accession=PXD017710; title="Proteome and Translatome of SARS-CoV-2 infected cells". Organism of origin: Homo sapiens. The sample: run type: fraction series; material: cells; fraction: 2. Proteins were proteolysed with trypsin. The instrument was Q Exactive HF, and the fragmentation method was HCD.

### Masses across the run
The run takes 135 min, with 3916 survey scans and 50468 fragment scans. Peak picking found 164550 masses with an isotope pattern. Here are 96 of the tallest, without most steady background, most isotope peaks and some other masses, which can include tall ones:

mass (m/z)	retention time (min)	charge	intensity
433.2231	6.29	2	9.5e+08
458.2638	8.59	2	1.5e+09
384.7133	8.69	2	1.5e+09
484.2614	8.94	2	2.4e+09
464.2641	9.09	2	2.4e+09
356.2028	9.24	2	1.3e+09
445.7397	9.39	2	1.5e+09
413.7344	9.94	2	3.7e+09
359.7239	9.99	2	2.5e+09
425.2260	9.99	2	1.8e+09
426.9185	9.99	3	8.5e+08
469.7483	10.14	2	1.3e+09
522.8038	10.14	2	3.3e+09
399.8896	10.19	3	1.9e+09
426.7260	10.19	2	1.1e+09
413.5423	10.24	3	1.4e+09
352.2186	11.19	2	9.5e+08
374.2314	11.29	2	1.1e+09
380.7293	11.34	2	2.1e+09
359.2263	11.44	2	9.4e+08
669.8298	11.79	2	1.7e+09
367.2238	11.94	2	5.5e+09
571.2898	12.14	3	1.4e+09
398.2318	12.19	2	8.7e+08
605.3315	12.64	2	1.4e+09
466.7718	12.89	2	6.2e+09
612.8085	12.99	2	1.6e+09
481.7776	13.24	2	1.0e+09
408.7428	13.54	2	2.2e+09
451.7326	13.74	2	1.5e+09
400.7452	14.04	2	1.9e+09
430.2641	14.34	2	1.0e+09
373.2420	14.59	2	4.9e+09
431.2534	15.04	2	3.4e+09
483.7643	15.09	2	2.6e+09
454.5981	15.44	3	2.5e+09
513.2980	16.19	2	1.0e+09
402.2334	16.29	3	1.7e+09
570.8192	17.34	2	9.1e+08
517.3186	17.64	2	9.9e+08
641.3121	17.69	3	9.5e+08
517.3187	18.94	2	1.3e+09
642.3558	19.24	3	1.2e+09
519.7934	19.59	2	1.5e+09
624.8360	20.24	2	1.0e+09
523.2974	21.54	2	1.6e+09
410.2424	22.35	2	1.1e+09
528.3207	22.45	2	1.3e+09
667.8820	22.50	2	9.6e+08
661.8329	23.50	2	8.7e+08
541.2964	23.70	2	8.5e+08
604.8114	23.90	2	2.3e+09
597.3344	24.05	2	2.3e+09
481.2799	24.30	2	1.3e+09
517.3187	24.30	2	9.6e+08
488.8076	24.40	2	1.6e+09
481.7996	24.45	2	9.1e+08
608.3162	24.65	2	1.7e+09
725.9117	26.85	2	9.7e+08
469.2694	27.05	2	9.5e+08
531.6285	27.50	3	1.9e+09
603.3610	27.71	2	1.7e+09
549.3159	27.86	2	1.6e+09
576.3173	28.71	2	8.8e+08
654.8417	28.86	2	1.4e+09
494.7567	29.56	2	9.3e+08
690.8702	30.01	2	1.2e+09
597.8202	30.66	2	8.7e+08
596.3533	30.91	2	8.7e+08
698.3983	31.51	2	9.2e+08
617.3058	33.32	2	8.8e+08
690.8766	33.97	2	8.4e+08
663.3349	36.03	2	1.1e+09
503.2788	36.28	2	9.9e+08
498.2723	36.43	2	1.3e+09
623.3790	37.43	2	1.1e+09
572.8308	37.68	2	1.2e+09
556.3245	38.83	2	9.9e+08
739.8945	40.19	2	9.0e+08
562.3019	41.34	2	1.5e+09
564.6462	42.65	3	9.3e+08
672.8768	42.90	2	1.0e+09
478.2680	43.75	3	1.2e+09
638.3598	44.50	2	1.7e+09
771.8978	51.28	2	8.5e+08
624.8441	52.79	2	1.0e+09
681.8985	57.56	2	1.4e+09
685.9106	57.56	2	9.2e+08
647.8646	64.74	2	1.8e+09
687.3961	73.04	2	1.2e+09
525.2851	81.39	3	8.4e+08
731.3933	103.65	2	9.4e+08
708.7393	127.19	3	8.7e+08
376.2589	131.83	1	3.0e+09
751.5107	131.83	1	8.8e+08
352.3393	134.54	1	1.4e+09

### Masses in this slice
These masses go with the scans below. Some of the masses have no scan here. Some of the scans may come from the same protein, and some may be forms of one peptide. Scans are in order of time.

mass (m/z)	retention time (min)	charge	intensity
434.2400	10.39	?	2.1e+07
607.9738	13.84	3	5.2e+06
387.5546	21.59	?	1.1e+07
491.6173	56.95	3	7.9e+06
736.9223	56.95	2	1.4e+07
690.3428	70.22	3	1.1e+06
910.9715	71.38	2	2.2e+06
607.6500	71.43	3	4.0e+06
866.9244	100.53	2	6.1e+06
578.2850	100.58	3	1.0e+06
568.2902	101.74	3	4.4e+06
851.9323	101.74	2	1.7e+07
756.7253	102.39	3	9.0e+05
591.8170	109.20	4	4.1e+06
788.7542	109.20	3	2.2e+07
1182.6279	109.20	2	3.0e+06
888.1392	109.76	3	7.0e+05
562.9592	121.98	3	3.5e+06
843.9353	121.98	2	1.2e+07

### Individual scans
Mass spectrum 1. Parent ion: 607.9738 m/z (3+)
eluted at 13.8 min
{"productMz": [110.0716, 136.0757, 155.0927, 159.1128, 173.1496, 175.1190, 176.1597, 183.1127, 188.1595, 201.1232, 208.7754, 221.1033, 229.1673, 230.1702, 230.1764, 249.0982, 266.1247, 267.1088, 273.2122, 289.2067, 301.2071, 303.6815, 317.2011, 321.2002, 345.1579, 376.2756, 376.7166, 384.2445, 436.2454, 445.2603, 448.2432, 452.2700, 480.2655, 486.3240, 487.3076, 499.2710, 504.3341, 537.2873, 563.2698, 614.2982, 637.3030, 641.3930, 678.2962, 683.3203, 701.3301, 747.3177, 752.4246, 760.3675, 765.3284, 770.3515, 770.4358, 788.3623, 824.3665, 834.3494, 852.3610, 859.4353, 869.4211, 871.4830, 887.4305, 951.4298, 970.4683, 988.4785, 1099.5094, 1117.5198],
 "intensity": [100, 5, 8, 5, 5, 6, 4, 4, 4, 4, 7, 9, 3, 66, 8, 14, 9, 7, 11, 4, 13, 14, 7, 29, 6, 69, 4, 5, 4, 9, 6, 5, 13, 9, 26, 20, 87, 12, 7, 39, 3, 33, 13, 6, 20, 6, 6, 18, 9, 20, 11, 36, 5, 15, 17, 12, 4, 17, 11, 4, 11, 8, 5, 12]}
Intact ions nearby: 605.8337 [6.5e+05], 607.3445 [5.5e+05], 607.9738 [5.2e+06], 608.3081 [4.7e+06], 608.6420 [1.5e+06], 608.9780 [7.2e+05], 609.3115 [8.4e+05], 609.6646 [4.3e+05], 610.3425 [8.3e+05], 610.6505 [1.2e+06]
Identified fragments: y1+ (376.2756), y2+ (504.3341), y3+ (641.3930), y3++ (321.2002), y4+ (770.4358), y5+ (871.4830), y5++ (436.2454), b1+ (301.2071), b2+ (448.2432), b3+ (563.2698), b4+ (678.2962), b5+ (765.3284), b6+ (852.3610), b7+ (951.4298), y2-H2O+ (486.3240), y2-NH3+ (487.3076), y4-H2O+ (752.4246), y4-H2O++ (376.7166), b2-CH4SO+ (384.2445), b3-CH4SO+ (499.2710), b4-CH4SO+ (614.2982), b5-CH4SO+ (701.3301), b5-H2O+ (747.3177), b6-CH4SO+ (788.3623), b6-H2O+ (834.3494), b7-CH4SO+ (887.4305), b8-CH4SO+ (988.4785), b9-CH4SO+ (1117.5198), a1+ (273.2122), a6+ (824.3665), int. VT-H2O (183.1127), int. VT (201.1232), int. EH-H2O (249.0982), int. HQ (266.1247), int. EH (267.1088), H immonium (110.0716), tag ion (230.1702)
Rank 1: (tmt)-AM(ox)DDSSVTEHQK(tmt)
Probability: 99%

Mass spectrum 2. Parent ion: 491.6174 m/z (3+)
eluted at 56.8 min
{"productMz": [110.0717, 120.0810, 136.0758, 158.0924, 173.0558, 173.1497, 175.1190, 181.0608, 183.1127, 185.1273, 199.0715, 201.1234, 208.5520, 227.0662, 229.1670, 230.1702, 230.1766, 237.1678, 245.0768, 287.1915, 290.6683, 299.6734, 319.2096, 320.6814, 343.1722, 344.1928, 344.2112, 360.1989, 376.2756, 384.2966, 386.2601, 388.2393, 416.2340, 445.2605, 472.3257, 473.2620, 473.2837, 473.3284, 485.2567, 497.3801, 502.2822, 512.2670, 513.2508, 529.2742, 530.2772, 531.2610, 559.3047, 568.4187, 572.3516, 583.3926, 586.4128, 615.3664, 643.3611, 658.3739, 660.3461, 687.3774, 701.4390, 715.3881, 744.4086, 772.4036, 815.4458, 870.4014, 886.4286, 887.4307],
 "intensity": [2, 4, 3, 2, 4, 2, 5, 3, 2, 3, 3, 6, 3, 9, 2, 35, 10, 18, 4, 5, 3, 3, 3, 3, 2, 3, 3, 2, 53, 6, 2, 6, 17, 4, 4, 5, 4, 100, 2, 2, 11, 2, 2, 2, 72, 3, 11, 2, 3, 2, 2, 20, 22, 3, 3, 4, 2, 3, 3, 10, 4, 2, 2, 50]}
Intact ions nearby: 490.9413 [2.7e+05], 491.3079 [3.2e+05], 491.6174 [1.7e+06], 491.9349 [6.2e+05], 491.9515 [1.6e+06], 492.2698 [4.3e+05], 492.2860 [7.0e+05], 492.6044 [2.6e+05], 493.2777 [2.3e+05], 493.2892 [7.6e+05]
Identified fragments: y1+ (376.2756), y2+ (473.3284), y2++ (237.1678), y3+ (586.4128), y4+ (701.4390), b1+ (287.1915), b2+ (416.2340), b3+ (530.2772), b4+ (643.3611), b5+ (772.4036), b6+ (887.4307), b3-H2O+ (512.2670), b3-NH3+ (513.2508), b6-NH3+ (870.4014), a2+ (388.2393), a3+ (502.2822), a4+ (615.3664), a5+ (744.4086), int. ED-H2O (227.0662), int. ED (245.0768), tag ion (230.1702)
Rank 1: (tmt)-GENIEDIPK(tmt)
Probability: 99%

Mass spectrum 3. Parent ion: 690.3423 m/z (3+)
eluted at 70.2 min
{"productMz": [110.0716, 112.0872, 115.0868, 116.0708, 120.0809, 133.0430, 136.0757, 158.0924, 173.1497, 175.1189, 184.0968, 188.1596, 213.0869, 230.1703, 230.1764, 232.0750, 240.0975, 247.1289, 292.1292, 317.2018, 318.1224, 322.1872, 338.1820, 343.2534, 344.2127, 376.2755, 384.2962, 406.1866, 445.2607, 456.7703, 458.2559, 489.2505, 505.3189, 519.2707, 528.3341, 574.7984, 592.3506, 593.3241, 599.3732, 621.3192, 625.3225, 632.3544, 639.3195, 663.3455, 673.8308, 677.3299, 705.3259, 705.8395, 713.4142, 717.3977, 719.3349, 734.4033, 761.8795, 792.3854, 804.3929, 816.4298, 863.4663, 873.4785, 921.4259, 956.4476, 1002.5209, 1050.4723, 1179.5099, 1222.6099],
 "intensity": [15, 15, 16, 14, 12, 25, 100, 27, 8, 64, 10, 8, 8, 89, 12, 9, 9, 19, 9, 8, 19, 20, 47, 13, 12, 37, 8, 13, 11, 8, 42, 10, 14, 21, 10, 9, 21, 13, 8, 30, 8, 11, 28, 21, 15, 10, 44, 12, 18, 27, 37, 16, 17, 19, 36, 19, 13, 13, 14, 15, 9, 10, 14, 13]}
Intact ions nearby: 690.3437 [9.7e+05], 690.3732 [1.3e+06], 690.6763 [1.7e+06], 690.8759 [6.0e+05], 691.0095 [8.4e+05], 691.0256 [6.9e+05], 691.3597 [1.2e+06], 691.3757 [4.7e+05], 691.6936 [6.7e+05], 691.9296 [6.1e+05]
Identified fragments: y1+ (175.1189), y3+ (406.1866), y4+ (519.2707), y5+ (632.3544), y6+ (792.3854), y7+ (921.4259), y8+ (1050.4723), y9+ (1179.5099), b1+ (344.2127), b2+ (458.2559), b3+ (621.3192), b4+ (734.4033), b7++ (574.7984), b8++ (639.3195), b9++ (719.3349), y1-NH3+ (158.0924), y2-NH3+ (318.1224), b5-NH3+ (873.4785), b6-NH3+ (1002.5209), a3+ (593.3241), int. AC(cam) (232.0750), R-NH3 immonium (112.0872), C(cam) immonium (133.0430), Y immonium (136.0757), tag ion (230.1703)
Rank 1: (tmt)-NNYLREEEC(cam)ILAC(cam)R
Probability: 99%

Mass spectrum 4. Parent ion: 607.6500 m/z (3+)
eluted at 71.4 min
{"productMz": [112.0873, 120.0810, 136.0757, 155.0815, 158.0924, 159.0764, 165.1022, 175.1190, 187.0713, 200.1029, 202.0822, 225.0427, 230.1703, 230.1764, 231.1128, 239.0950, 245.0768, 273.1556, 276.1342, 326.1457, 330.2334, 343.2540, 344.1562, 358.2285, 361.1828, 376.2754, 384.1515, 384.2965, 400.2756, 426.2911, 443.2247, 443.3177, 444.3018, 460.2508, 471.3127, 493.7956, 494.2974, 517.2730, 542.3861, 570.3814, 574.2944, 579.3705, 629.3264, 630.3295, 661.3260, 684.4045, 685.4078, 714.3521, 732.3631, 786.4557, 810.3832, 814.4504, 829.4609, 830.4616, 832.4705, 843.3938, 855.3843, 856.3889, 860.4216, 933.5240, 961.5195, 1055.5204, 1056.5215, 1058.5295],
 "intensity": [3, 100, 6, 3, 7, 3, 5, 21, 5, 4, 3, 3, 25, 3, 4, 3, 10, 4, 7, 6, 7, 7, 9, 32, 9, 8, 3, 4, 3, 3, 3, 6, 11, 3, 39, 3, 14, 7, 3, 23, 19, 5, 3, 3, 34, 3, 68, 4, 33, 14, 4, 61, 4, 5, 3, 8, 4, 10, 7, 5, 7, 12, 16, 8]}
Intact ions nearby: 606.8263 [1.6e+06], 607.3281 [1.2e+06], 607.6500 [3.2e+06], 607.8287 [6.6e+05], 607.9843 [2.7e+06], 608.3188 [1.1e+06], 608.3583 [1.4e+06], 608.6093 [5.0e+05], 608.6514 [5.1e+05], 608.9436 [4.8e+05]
Identified fragments: y1+ (175.1190), y3+ (361.1828), y4+ (460.2508), y5+ (517.2730), y6+ (574.2944), y7+ (661.3260), y8+ (732.3631), y9+ (860.4216), b1+ (358.2285), b2+ (471.3127), b3+ (570.3814), b4+ (685.4078), b5+ (814.4504), b6+ (961.5195), y1-NH3+ (158.0924), y3-NH3+ (344.1562), y4-NH3+ (443.2247), y8-H2O+ (714.3521), y9-NH3+ (843.3938), a1+ (330.2334), a2+ (443.3177), a3+ (542.3861), a5+ (786.4557), a6+ (933.5240), int. AS (159.0764), int. GE (187.0713), int. QA (200.1029), int. SGG (202.0822), int. DE (245.0768), int. FQ (276.1342), R-NH3 immonium (112.0873), F immonium (120.0810), tag ion (230.1703)
Rank 1: (tmt)-QLVDEFQASGGVGER
Probability: 99%

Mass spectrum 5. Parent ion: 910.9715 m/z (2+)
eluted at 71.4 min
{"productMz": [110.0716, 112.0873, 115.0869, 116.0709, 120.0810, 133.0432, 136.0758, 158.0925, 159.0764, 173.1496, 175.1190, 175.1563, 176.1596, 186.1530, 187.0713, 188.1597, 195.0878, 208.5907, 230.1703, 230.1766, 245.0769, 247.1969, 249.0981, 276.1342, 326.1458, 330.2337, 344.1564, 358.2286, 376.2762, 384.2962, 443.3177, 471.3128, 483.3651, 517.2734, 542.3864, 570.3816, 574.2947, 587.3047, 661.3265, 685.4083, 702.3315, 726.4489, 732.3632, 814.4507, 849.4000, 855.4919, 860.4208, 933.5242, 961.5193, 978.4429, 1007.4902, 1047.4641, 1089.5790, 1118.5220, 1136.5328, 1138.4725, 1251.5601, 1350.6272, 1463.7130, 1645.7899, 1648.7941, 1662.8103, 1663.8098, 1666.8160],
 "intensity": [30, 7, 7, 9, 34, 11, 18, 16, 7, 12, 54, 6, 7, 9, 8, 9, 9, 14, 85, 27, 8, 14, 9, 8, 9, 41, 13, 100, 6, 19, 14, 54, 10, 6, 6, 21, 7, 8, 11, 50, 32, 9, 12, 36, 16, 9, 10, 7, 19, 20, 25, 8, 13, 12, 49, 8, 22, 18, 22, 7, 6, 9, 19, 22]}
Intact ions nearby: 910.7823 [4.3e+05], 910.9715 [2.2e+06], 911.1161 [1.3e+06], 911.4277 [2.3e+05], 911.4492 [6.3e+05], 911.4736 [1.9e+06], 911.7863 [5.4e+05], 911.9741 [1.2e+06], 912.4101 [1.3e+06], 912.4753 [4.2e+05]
The same neutral mass as scan 4, at another charge and at about the same time. The peaks in common include scan 4's b5+, b6+, y1+, y5+, y6+, y7+, y8+ and y9+.
Identified fragments: y1+ (175.1190), y5+ (517.2734), y6+ (574.2947), y7+ (661.3265), y8+ (732.3632), y9+ (860.4208), y10+ (1007.4902), y11+ (1136.5328), y12+ (1251.5601), y13+ (1350.6272), y14+ (1463.7130), b1+ (358.2286), b2+ (471.3128), b3+ (570.3816), b4+ (685.4083), b5+ (814.4507), b6+ (961.5193), b7+ (1089.5790), y1-NH3+ (158.0925), y3-NH3+ (344.1564), y11-H2O+ (1118.5220), a1+ (330.2337), a2+ (443.3177), a3+ (542.3864), a6+ (933.5242), int. AS (159.0764), int. GE (187.0713), int. DE (245.0769), int. FQ (276.1342), R-NH3 immonium (112.0873), F immonium (120.0810), tag ion (230.1703)
Rank 1: (tmt)-QLVDEFQASGGVGER
Probability: 99%

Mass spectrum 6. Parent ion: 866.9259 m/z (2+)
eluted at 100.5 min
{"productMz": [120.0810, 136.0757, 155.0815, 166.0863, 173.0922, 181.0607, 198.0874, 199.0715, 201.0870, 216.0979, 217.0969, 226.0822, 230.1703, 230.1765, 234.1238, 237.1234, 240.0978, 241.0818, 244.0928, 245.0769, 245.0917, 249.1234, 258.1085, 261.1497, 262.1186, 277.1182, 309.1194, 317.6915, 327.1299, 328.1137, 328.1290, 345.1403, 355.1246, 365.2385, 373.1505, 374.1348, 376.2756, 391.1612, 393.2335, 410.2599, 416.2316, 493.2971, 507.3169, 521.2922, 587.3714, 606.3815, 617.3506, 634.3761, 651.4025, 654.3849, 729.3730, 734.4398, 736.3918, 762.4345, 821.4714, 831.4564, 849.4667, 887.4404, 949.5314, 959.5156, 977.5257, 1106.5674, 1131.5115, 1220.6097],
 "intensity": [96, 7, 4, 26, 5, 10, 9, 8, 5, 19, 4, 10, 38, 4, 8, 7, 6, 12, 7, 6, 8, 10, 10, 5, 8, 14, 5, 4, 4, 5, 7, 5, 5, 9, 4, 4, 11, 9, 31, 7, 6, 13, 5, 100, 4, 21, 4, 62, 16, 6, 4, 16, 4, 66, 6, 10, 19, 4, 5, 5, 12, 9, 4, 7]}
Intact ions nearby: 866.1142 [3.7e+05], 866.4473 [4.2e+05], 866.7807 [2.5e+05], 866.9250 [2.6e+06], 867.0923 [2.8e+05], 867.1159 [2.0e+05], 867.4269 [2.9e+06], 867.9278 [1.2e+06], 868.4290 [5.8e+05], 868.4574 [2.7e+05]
Identified fragments: y1+ (166.0863), y2+ (237.1234), b1+ (393.2335), b2+ (521.2922), b3+ (634.3761), b4+ (762.4345), b5+ (849.4667), b6+ (977.5257), b7+ (1106.5674), b8+ (1220.6097), b3-NH3+ (617.3506), b5-H2O+ (831.4564), b6-H2O+ (959.5156), a1+ (365.2385), a2+ (493.2971), a3+ (606.3815), a4+ (734.4398), a5+ (821.4714), a6+ (949.5314), int. EA-CO (173.0922), int. QS-H2O (198.0874), int. EA (201.0870), int. QS (216.0979), int. EN-H2O (226.0822), int. NF-CO (234.1238), int. QE-H2O (240.0978), int. EN (244.0928), int. FE-CO (249.1234), int. QE (258.1085), int. NF (262.1186), int. FE (277.1182), int. SQE-H2O (327.1299), int. SQE (345.1403), int. ENF-H2O (373.1505), int. ENF (391.1612), F immonium (120.0810), Y immonium (136.0757), tag ion (230.1703)
Rank 1: (tmt)-YQLQSQENFEAF
Probability: 99%

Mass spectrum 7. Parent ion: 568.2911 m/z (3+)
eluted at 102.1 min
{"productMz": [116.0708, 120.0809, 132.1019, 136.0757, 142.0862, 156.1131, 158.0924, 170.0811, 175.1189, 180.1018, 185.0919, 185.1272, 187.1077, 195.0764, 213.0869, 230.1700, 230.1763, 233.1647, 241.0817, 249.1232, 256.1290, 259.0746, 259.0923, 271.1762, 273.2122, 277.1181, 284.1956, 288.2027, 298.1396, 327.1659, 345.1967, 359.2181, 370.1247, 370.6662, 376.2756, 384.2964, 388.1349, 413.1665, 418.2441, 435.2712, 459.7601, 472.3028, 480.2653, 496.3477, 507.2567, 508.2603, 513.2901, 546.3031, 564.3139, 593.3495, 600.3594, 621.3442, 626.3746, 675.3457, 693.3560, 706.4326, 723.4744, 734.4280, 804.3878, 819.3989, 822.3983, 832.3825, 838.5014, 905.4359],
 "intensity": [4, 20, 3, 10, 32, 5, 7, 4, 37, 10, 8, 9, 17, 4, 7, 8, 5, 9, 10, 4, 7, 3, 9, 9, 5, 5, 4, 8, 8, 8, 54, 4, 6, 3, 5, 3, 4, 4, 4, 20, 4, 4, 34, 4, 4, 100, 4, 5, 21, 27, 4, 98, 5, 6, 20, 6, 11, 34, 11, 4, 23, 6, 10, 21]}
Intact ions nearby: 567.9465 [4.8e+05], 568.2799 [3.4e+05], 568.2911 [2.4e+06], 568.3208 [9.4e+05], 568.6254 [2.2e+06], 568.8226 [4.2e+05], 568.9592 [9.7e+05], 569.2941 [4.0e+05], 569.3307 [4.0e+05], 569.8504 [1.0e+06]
Identified fragments: y1+ (175.1189), y2+ (288.2027), y3+ (435.2712), y4+ (564.3139), y5+ (693.3560), y6+ (822.3983), b1+ (345.1967), b2+ (508.2603), b3+ (621.3442), b4+ (734.4280), y1-NH3+ (158.0924), y2-NH3+ (271.1762), y3-NH3+ (418.2441), y4-H2O+ (546.3031), y5-H2O+ (675.3457), y6-H2O+ (804.3878), y7-CH4SO+ (905.4359), a2+ (480.2653), a3+ (593.3495), a4+ (706.4326), int. EE-H2O (241.0817), int. EF-CO (249.1232), int. EE (259.0923), int. EF (277.1181), int. EEE-H2O (370.1247), int. EEE (388.1349), F immonium (120.0809), Y immonium (136.0757), tag ion (230.1700)
Rank 1: (tmt)-DYLLM(ox)EEEFIR
Probability: 99%

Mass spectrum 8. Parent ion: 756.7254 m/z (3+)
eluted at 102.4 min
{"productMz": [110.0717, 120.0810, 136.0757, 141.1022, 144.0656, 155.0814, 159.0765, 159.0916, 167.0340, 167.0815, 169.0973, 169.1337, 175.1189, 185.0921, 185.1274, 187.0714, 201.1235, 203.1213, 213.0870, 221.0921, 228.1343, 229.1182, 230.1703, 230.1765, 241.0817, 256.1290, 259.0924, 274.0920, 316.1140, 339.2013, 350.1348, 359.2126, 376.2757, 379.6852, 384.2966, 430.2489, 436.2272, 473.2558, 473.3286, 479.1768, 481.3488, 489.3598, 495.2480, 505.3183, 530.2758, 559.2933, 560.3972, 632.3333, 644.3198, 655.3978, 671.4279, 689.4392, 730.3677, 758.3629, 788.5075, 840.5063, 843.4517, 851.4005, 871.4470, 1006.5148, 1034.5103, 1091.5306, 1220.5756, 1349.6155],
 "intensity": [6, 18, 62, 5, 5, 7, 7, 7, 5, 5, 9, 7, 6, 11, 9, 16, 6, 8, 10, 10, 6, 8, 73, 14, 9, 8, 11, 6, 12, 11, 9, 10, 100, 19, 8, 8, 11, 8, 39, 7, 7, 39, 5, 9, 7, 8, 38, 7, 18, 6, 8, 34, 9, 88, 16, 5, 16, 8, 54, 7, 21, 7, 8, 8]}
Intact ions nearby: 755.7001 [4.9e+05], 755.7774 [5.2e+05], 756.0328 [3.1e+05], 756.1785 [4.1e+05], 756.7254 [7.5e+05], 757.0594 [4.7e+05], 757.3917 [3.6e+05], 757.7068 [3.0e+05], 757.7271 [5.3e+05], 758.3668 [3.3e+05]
Identified fragments: y1+ (376.2757), y2+ (489.3598), y3+ (560.3972), y4+ (689.4392), y5+ (788.5075), b1+ (359.2126), b3+ (473.2558), b4+ (530.2758), b5+ (644.3198), b6+ (758.3629), b7+ (871.4470), b8+ (1034.5103), b9+ (1091.5306), b10+ (1220.5756), b11+ (1349.6155), y4-H2O+ (671.4279), a6+ (730.3677), a7+ (843.4517), a8+ (1006.5148), int. GE-CO (159.0765), int. AL (185.1274), int. GE (187.0714), int. VQ(deam)-CO (201.1235), int. YG (221.0921), int. NL (228.1343), int. VQ(deam) (229.1182), int. EE-H2O (241.0817), int. EE (259.0924), int. GEE (316.1140), int. YGE (350.1348), int. YGEE (479.1768), Y immonium (136.0757), tag ion (230.1703)
Rank 1: (tmt)-EGGGNNLYGEEMVQ(deam)ALK(tmt)
Probability: 99%

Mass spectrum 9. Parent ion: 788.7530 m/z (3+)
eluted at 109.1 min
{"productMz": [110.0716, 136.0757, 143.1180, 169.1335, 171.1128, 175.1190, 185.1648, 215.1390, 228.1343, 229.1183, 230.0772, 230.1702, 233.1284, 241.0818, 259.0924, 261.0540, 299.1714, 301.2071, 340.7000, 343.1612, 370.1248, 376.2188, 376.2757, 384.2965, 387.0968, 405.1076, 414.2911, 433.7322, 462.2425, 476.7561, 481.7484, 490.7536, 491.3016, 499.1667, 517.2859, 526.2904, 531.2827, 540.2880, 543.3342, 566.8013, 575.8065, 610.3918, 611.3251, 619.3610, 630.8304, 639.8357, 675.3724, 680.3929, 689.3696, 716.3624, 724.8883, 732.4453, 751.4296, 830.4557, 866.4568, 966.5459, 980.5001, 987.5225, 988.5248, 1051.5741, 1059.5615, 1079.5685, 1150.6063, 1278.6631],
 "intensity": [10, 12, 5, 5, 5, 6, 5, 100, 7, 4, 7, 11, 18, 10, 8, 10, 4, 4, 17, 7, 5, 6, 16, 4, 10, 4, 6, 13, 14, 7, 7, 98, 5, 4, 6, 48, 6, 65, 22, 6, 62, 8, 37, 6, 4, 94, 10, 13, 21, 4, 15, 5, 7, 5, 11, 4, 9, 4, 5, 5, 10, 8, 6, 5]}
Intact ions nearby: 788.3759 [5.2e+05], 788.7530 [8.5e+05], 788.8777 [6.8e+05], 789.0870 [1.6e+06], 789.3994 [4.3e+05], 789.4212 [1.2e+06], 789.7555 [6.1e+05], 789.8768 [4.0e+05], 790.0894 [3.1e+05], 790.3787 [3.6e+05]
Identified fragments: y2+ (215.1390), y9+ (987.5225), b1+ (301.2071), b2+ (414.2911), b3+ (543.3342), b4+ (680.3929), b4++ (340.7000), b5+ (751.4296), b5++ (376.2188), b6+ (866.4568), b6++ (433.7322), b7++ (462.2425), b8+ (980.5001), b8++ (490.7536), b9+ (1079.5685), b9++ (540.2880), b10+ (1150.6063), b10++ (575.8065), b11++ (611.3251), b12+ (1278.6631), b12++ (639.8357), b13++ (689.3696), b14++ (724.8883), b8-H2O++ (481.7484), b9-H2O++ (531.2827), b10-H2O++ (566.8013), b12-H2O++ (630.8304), a9+ (1051.5741), int. VA-CO (143.1180), int. VA (171.1128), int. GVA (228.1343), int. LD (229.1183), int. DN (230.0772), int. GVAA (299.1714), int. LDN (343.1612), H immonium (110.0716), Y immonium (136.0757), tag ion (230.1702), y9+ M+1 (988.5248)
Rank 1: (tmt)-AIEHADGGVAAGVAVLDNPYPV
Probability: 99%

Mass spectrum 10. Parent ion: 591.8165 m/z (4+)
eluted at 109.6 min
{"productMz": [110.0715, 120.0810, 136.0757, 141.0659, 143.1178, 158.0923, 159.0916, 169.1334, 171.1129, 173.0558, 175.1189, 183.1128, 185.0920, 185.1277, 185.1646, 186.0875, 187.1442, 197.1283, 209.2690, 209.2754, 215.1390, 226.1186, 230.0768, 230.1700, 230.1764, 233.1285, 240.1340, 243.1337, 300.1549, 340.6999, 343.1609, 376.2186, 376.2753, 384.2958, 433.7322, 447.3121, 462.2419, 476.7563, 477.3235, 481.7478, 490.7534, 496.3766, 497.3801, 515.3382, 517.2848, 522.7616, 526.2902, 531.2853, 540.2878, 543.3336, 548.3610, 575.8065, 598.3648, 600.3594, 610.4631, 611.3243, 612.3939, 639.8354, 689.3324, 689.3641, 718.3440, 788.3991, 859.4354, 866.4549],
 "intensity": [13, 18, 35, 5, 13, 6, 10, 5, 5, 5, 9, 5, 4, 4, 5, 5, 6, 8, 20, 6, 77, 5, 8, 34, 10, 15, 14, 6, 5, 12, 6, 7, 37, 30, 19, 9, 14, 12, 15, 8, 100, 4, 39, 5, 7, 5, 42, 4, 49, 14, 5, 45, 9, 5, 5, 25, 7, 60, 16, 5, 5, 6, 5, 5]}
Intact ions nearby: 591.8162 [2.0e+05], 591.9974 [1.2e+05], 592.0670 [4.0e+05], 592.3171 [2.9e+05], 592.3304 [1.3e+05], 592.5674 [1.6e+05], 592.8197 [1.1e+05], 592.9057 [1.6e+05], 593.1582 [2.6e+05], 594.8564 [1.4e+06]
Same neutral mass as scan 9, at another charge. Shared peaks include scan 9's b7++, b8++, b9++, b10++, b11++, b12++, b13++ and y2+.
Identified fragments: y2+ (215.1390), b3+ (543.3336), b4++ (340.6999), b5++ (376.2186), b6+ (866.4549), b6++ (433.7322), b7++ (462.2419), b8++ (490.7534), b9++ (540.2878), b10++ (575.8065), b11++ (611.3243), b12++ (639.8354), b13++ (689.3641), y2-H2O+ (197.1283), b8-H2O++ (481.7478), b9-H2O++ (531.2853), a3+ (515.3382), int. VA-CO (143.1178), int. VA (171.1129), int. DG (173.0558), int. DN (230.0768), int. IE (243.1337), int. LDN (343.1609), H immonium (110.0715), Y immonium (136.0757), tag ion (230.1700)
Rank 1: (tmt)-AIEHADGGVAAGVAVLDNPYPV
Probability: 99%

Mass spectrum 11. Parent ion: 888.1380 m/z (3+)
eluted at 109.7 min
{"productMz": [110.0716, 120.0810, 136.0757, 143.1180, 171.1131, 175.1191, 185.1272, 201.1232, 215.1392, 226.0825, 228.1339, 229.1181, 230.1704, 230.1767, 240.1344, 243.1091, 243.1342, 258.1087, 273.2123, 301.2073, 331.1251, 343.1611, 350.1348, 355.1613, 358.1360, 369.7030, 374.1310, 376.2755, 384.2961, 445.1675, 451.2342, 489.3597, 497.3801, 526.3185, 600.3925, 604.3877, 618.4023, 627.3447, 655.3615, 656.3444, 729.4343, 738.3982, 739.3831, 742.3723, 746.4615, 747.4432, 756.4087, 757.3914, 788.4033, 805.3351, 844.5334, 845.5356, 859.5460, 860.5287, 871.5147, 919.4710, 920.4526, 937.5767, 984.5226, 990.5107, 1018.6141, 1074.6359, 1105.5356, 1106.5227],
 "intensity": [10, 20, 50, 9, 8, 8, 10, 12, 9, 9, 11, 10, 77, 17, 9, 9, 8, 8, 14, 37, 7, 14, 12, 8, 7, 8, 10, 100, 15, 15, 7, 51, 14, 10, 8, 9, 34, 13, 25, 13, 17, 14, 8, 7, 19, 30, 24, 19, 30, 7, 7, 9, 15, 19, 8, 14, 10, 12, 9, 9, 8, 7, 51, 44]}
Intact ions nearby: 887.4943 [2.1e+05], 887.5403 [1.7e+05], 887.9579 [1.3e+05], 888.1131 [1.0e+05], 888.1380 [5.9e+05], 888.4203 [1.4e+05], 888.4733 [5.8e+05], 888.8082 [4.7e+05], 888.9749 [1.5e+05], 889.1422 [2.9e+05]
Identified fragments: y1+ (376.2755), y2+ (489.3597), y3+ (618.4023), y4+ (746.4615), y5+ (859.5460), b1+ (301.2073), b3+ (526.3185), b4+ (655.3615), b5+ (756.4087), b6+ (919.4710), b7+ (990.5107), b8+ (1105.5356), y3-H2O+ (600.3925), y4-NH3+ (729.4343), b5-H2O+ (738.3982), b5-NH3+ (739.3831), a1+ (273.2123), int. IG-CO (143.1180), int. IG (171.1131), int. DI-CO (201.1232), int. EI-CO (215.1392), int. IGG (228.1339), int. DI (229.1181), int. EI (243.1342), int. QE (258.1087), int. DIGG (343.1611), int. YAD (350.1348), int. PQE (355.1613), Y immonium (136.0757), tag ion (230.1704)
Rank 1: (tmt)-APQETYADIGGLDN(deam)QIQEIK(tmt)
Probability: 45%
Close rivals: (tmt)-APQETYADIGGLDNQ(deam)IQEIK(tmt) (30%); (tmt)-APQETYADIGGLDNQIQ(deam)EIK(tmt) (20%)
Localization is not certain.

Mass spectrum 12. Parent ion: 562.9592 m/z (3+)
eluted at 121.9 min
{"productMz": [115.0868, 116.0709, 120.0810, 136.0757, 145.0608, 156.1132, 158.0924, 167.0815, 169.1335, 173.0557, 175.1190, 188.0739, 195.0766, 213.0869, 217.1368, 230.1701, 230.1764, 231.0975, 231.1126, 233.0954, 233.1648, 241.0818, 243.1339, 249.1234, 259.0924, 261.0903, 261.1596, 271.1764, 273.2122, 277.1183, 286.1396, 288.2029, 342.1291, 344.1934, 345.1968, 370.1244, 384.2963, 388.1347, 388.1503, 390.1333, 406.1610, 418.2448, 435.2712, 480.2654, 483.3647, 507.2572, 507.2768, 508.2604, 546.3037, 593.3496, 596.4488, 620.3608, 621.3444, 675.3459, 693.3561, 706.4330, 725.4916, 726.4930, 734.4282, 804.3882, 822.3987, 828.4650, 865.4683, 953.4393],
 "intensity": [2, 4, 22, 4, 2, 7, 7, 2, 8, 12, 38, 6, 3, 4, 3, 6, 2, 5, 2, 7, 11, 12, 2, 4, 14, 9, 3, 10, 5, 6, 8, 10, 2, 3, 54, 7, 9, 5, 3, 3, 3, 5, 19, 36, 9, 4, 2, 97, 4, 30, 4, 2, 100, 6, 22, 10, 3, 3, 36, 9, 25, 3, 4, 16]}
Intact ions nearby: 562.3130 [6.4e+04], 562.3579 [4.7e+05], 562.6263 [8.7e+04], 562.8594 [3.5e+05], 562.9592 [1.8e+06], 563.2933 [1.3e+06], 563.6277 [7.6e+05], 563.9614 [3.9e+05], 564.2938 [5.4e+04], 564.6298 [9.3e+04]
Compared with scan 7, this peptide measures about 16.00 Da lighter. The peaks in common include scan 7's b2+, b3+, b4+, y1+, y2+, y3+, y5+ and y6+.
Identified fragments: y1+ (175.1190), y2+ (288.2029), y3+ (435.2712), y5+ (693.3561), y6+ (822.3987), y7+ (953.4393), b1+ (345.1968), b2+ (508.2604), b3+ (621.3444), b4+ (734.4282), b5+ (865.4683), y1-NH3+ (158.0924), y2-NH3+ (271.1764), y3-NH3+ (418.2448), y4-H2O+ (546.3037), y5-H2O+ (675.3459), y6-H2O+ (804.3882), a2+ (480.2654), a3+ (593.3496), a4+ (706.4330), int. EE-CO (231.0975), int. ME-CO (233.0954), int. FI-CO (233.1648), int. EE-H2O (241.0818), int. EF-CO (249.1234), int. EE (259.0924), int. ME (261.0903), int. FI (261.1596), int. EF (277.1183), int. EEE-H2O (370.1244), int. EEE (388.1347), int. EEF-H2O (388.1503), int. MEE (390.1333), int. EEF (406.1610), F immonium (120.0810), Y immonium (136.0757), tag ion (230.1701)
Rank 1: (tmt)-DYLLMEEEFIR
Probability: 99%

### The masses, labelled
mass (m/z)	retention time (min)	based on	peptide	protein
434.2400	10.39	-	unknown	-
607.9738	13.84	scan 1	(tmt)-AM(ox)DDSSVTEHQK(tmt)	CRAT
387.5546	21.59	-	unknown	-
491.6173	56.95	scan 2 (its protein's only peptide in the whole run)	(tmt)-GENIEDIPK(tmt)	CCDC25 (rests on one peptide)
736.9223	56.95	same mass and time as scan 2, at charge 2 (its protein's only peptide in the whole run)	(tmt)-GENIEDIPK(tmt)	CCDC25 (rests on one peptide)
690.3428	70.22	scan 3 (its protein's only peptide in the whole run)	(tmt)-NNYLREEEC(cam)ILAC(cam)R	SPINT1 (rests on one peptide)
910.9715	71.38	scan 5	(tmt)-QLVDEFQASGGVGER	CRAT
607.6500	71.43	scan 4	(tmt)-QLVDEFQASGGVGER	CRAT
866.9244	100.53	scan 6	(tmt)-YQLQSQENFEAF	FABP1
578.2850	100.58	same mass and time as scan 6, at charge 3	(tmt)-YQLQSQENFEAF	FABP1
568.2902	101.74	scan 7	(tmt)-DYLLM(ox)EEEFIR	PSMC1
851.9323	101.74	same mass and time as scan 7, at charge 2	(tmt)-DYLLM(ox)EEEFIR	PSMC1
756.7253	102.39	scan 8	(tmt)-EGGGNNLYGEEMVQ(deam)ALK(tmt)	GSS
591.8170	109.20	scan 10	(tmt)-AIEHADGGVAAGVAVLDNPYPV	GSS
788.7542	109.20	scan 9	(tmt)-AIEHADGGVAAGVAVLDNPYPV	GSS
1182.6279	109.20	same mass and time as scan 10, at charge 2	(tmt)-AIEHADGGVAAGVAVLDNPYPV	GSS
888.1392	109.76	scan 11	(tmt)-APQETYADIGGLDN(deam)QIQEIK(tmt) (site uncertain)	PSMC1
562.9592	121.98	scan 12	(tmt)-DYLLMEEEFIR	PSMC1
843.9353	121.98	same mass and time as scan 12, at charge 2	(tmt)-DYLLMEEEFIR	PSMC1

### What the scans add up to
- Scans 1, 4 and 5: 2 peptides of Carnitine O-acetyltransferase (CRAT, P43155). These scans cover residues 68-82 and 481-492 of its 626 residues.
- Scans 7, 11 and 12: 2 peptides of 26S proteasome regulatory subunit 4 (PSMC1, P62191). These scans cover residues 70-80 and 179-198 of its 440 residues.
- Scans 8, 9 and 10: 2 peptides of Glutathione synthetase (GSS, P48637). These scans cover residues 368-384 and 453-474 of its 474 residues.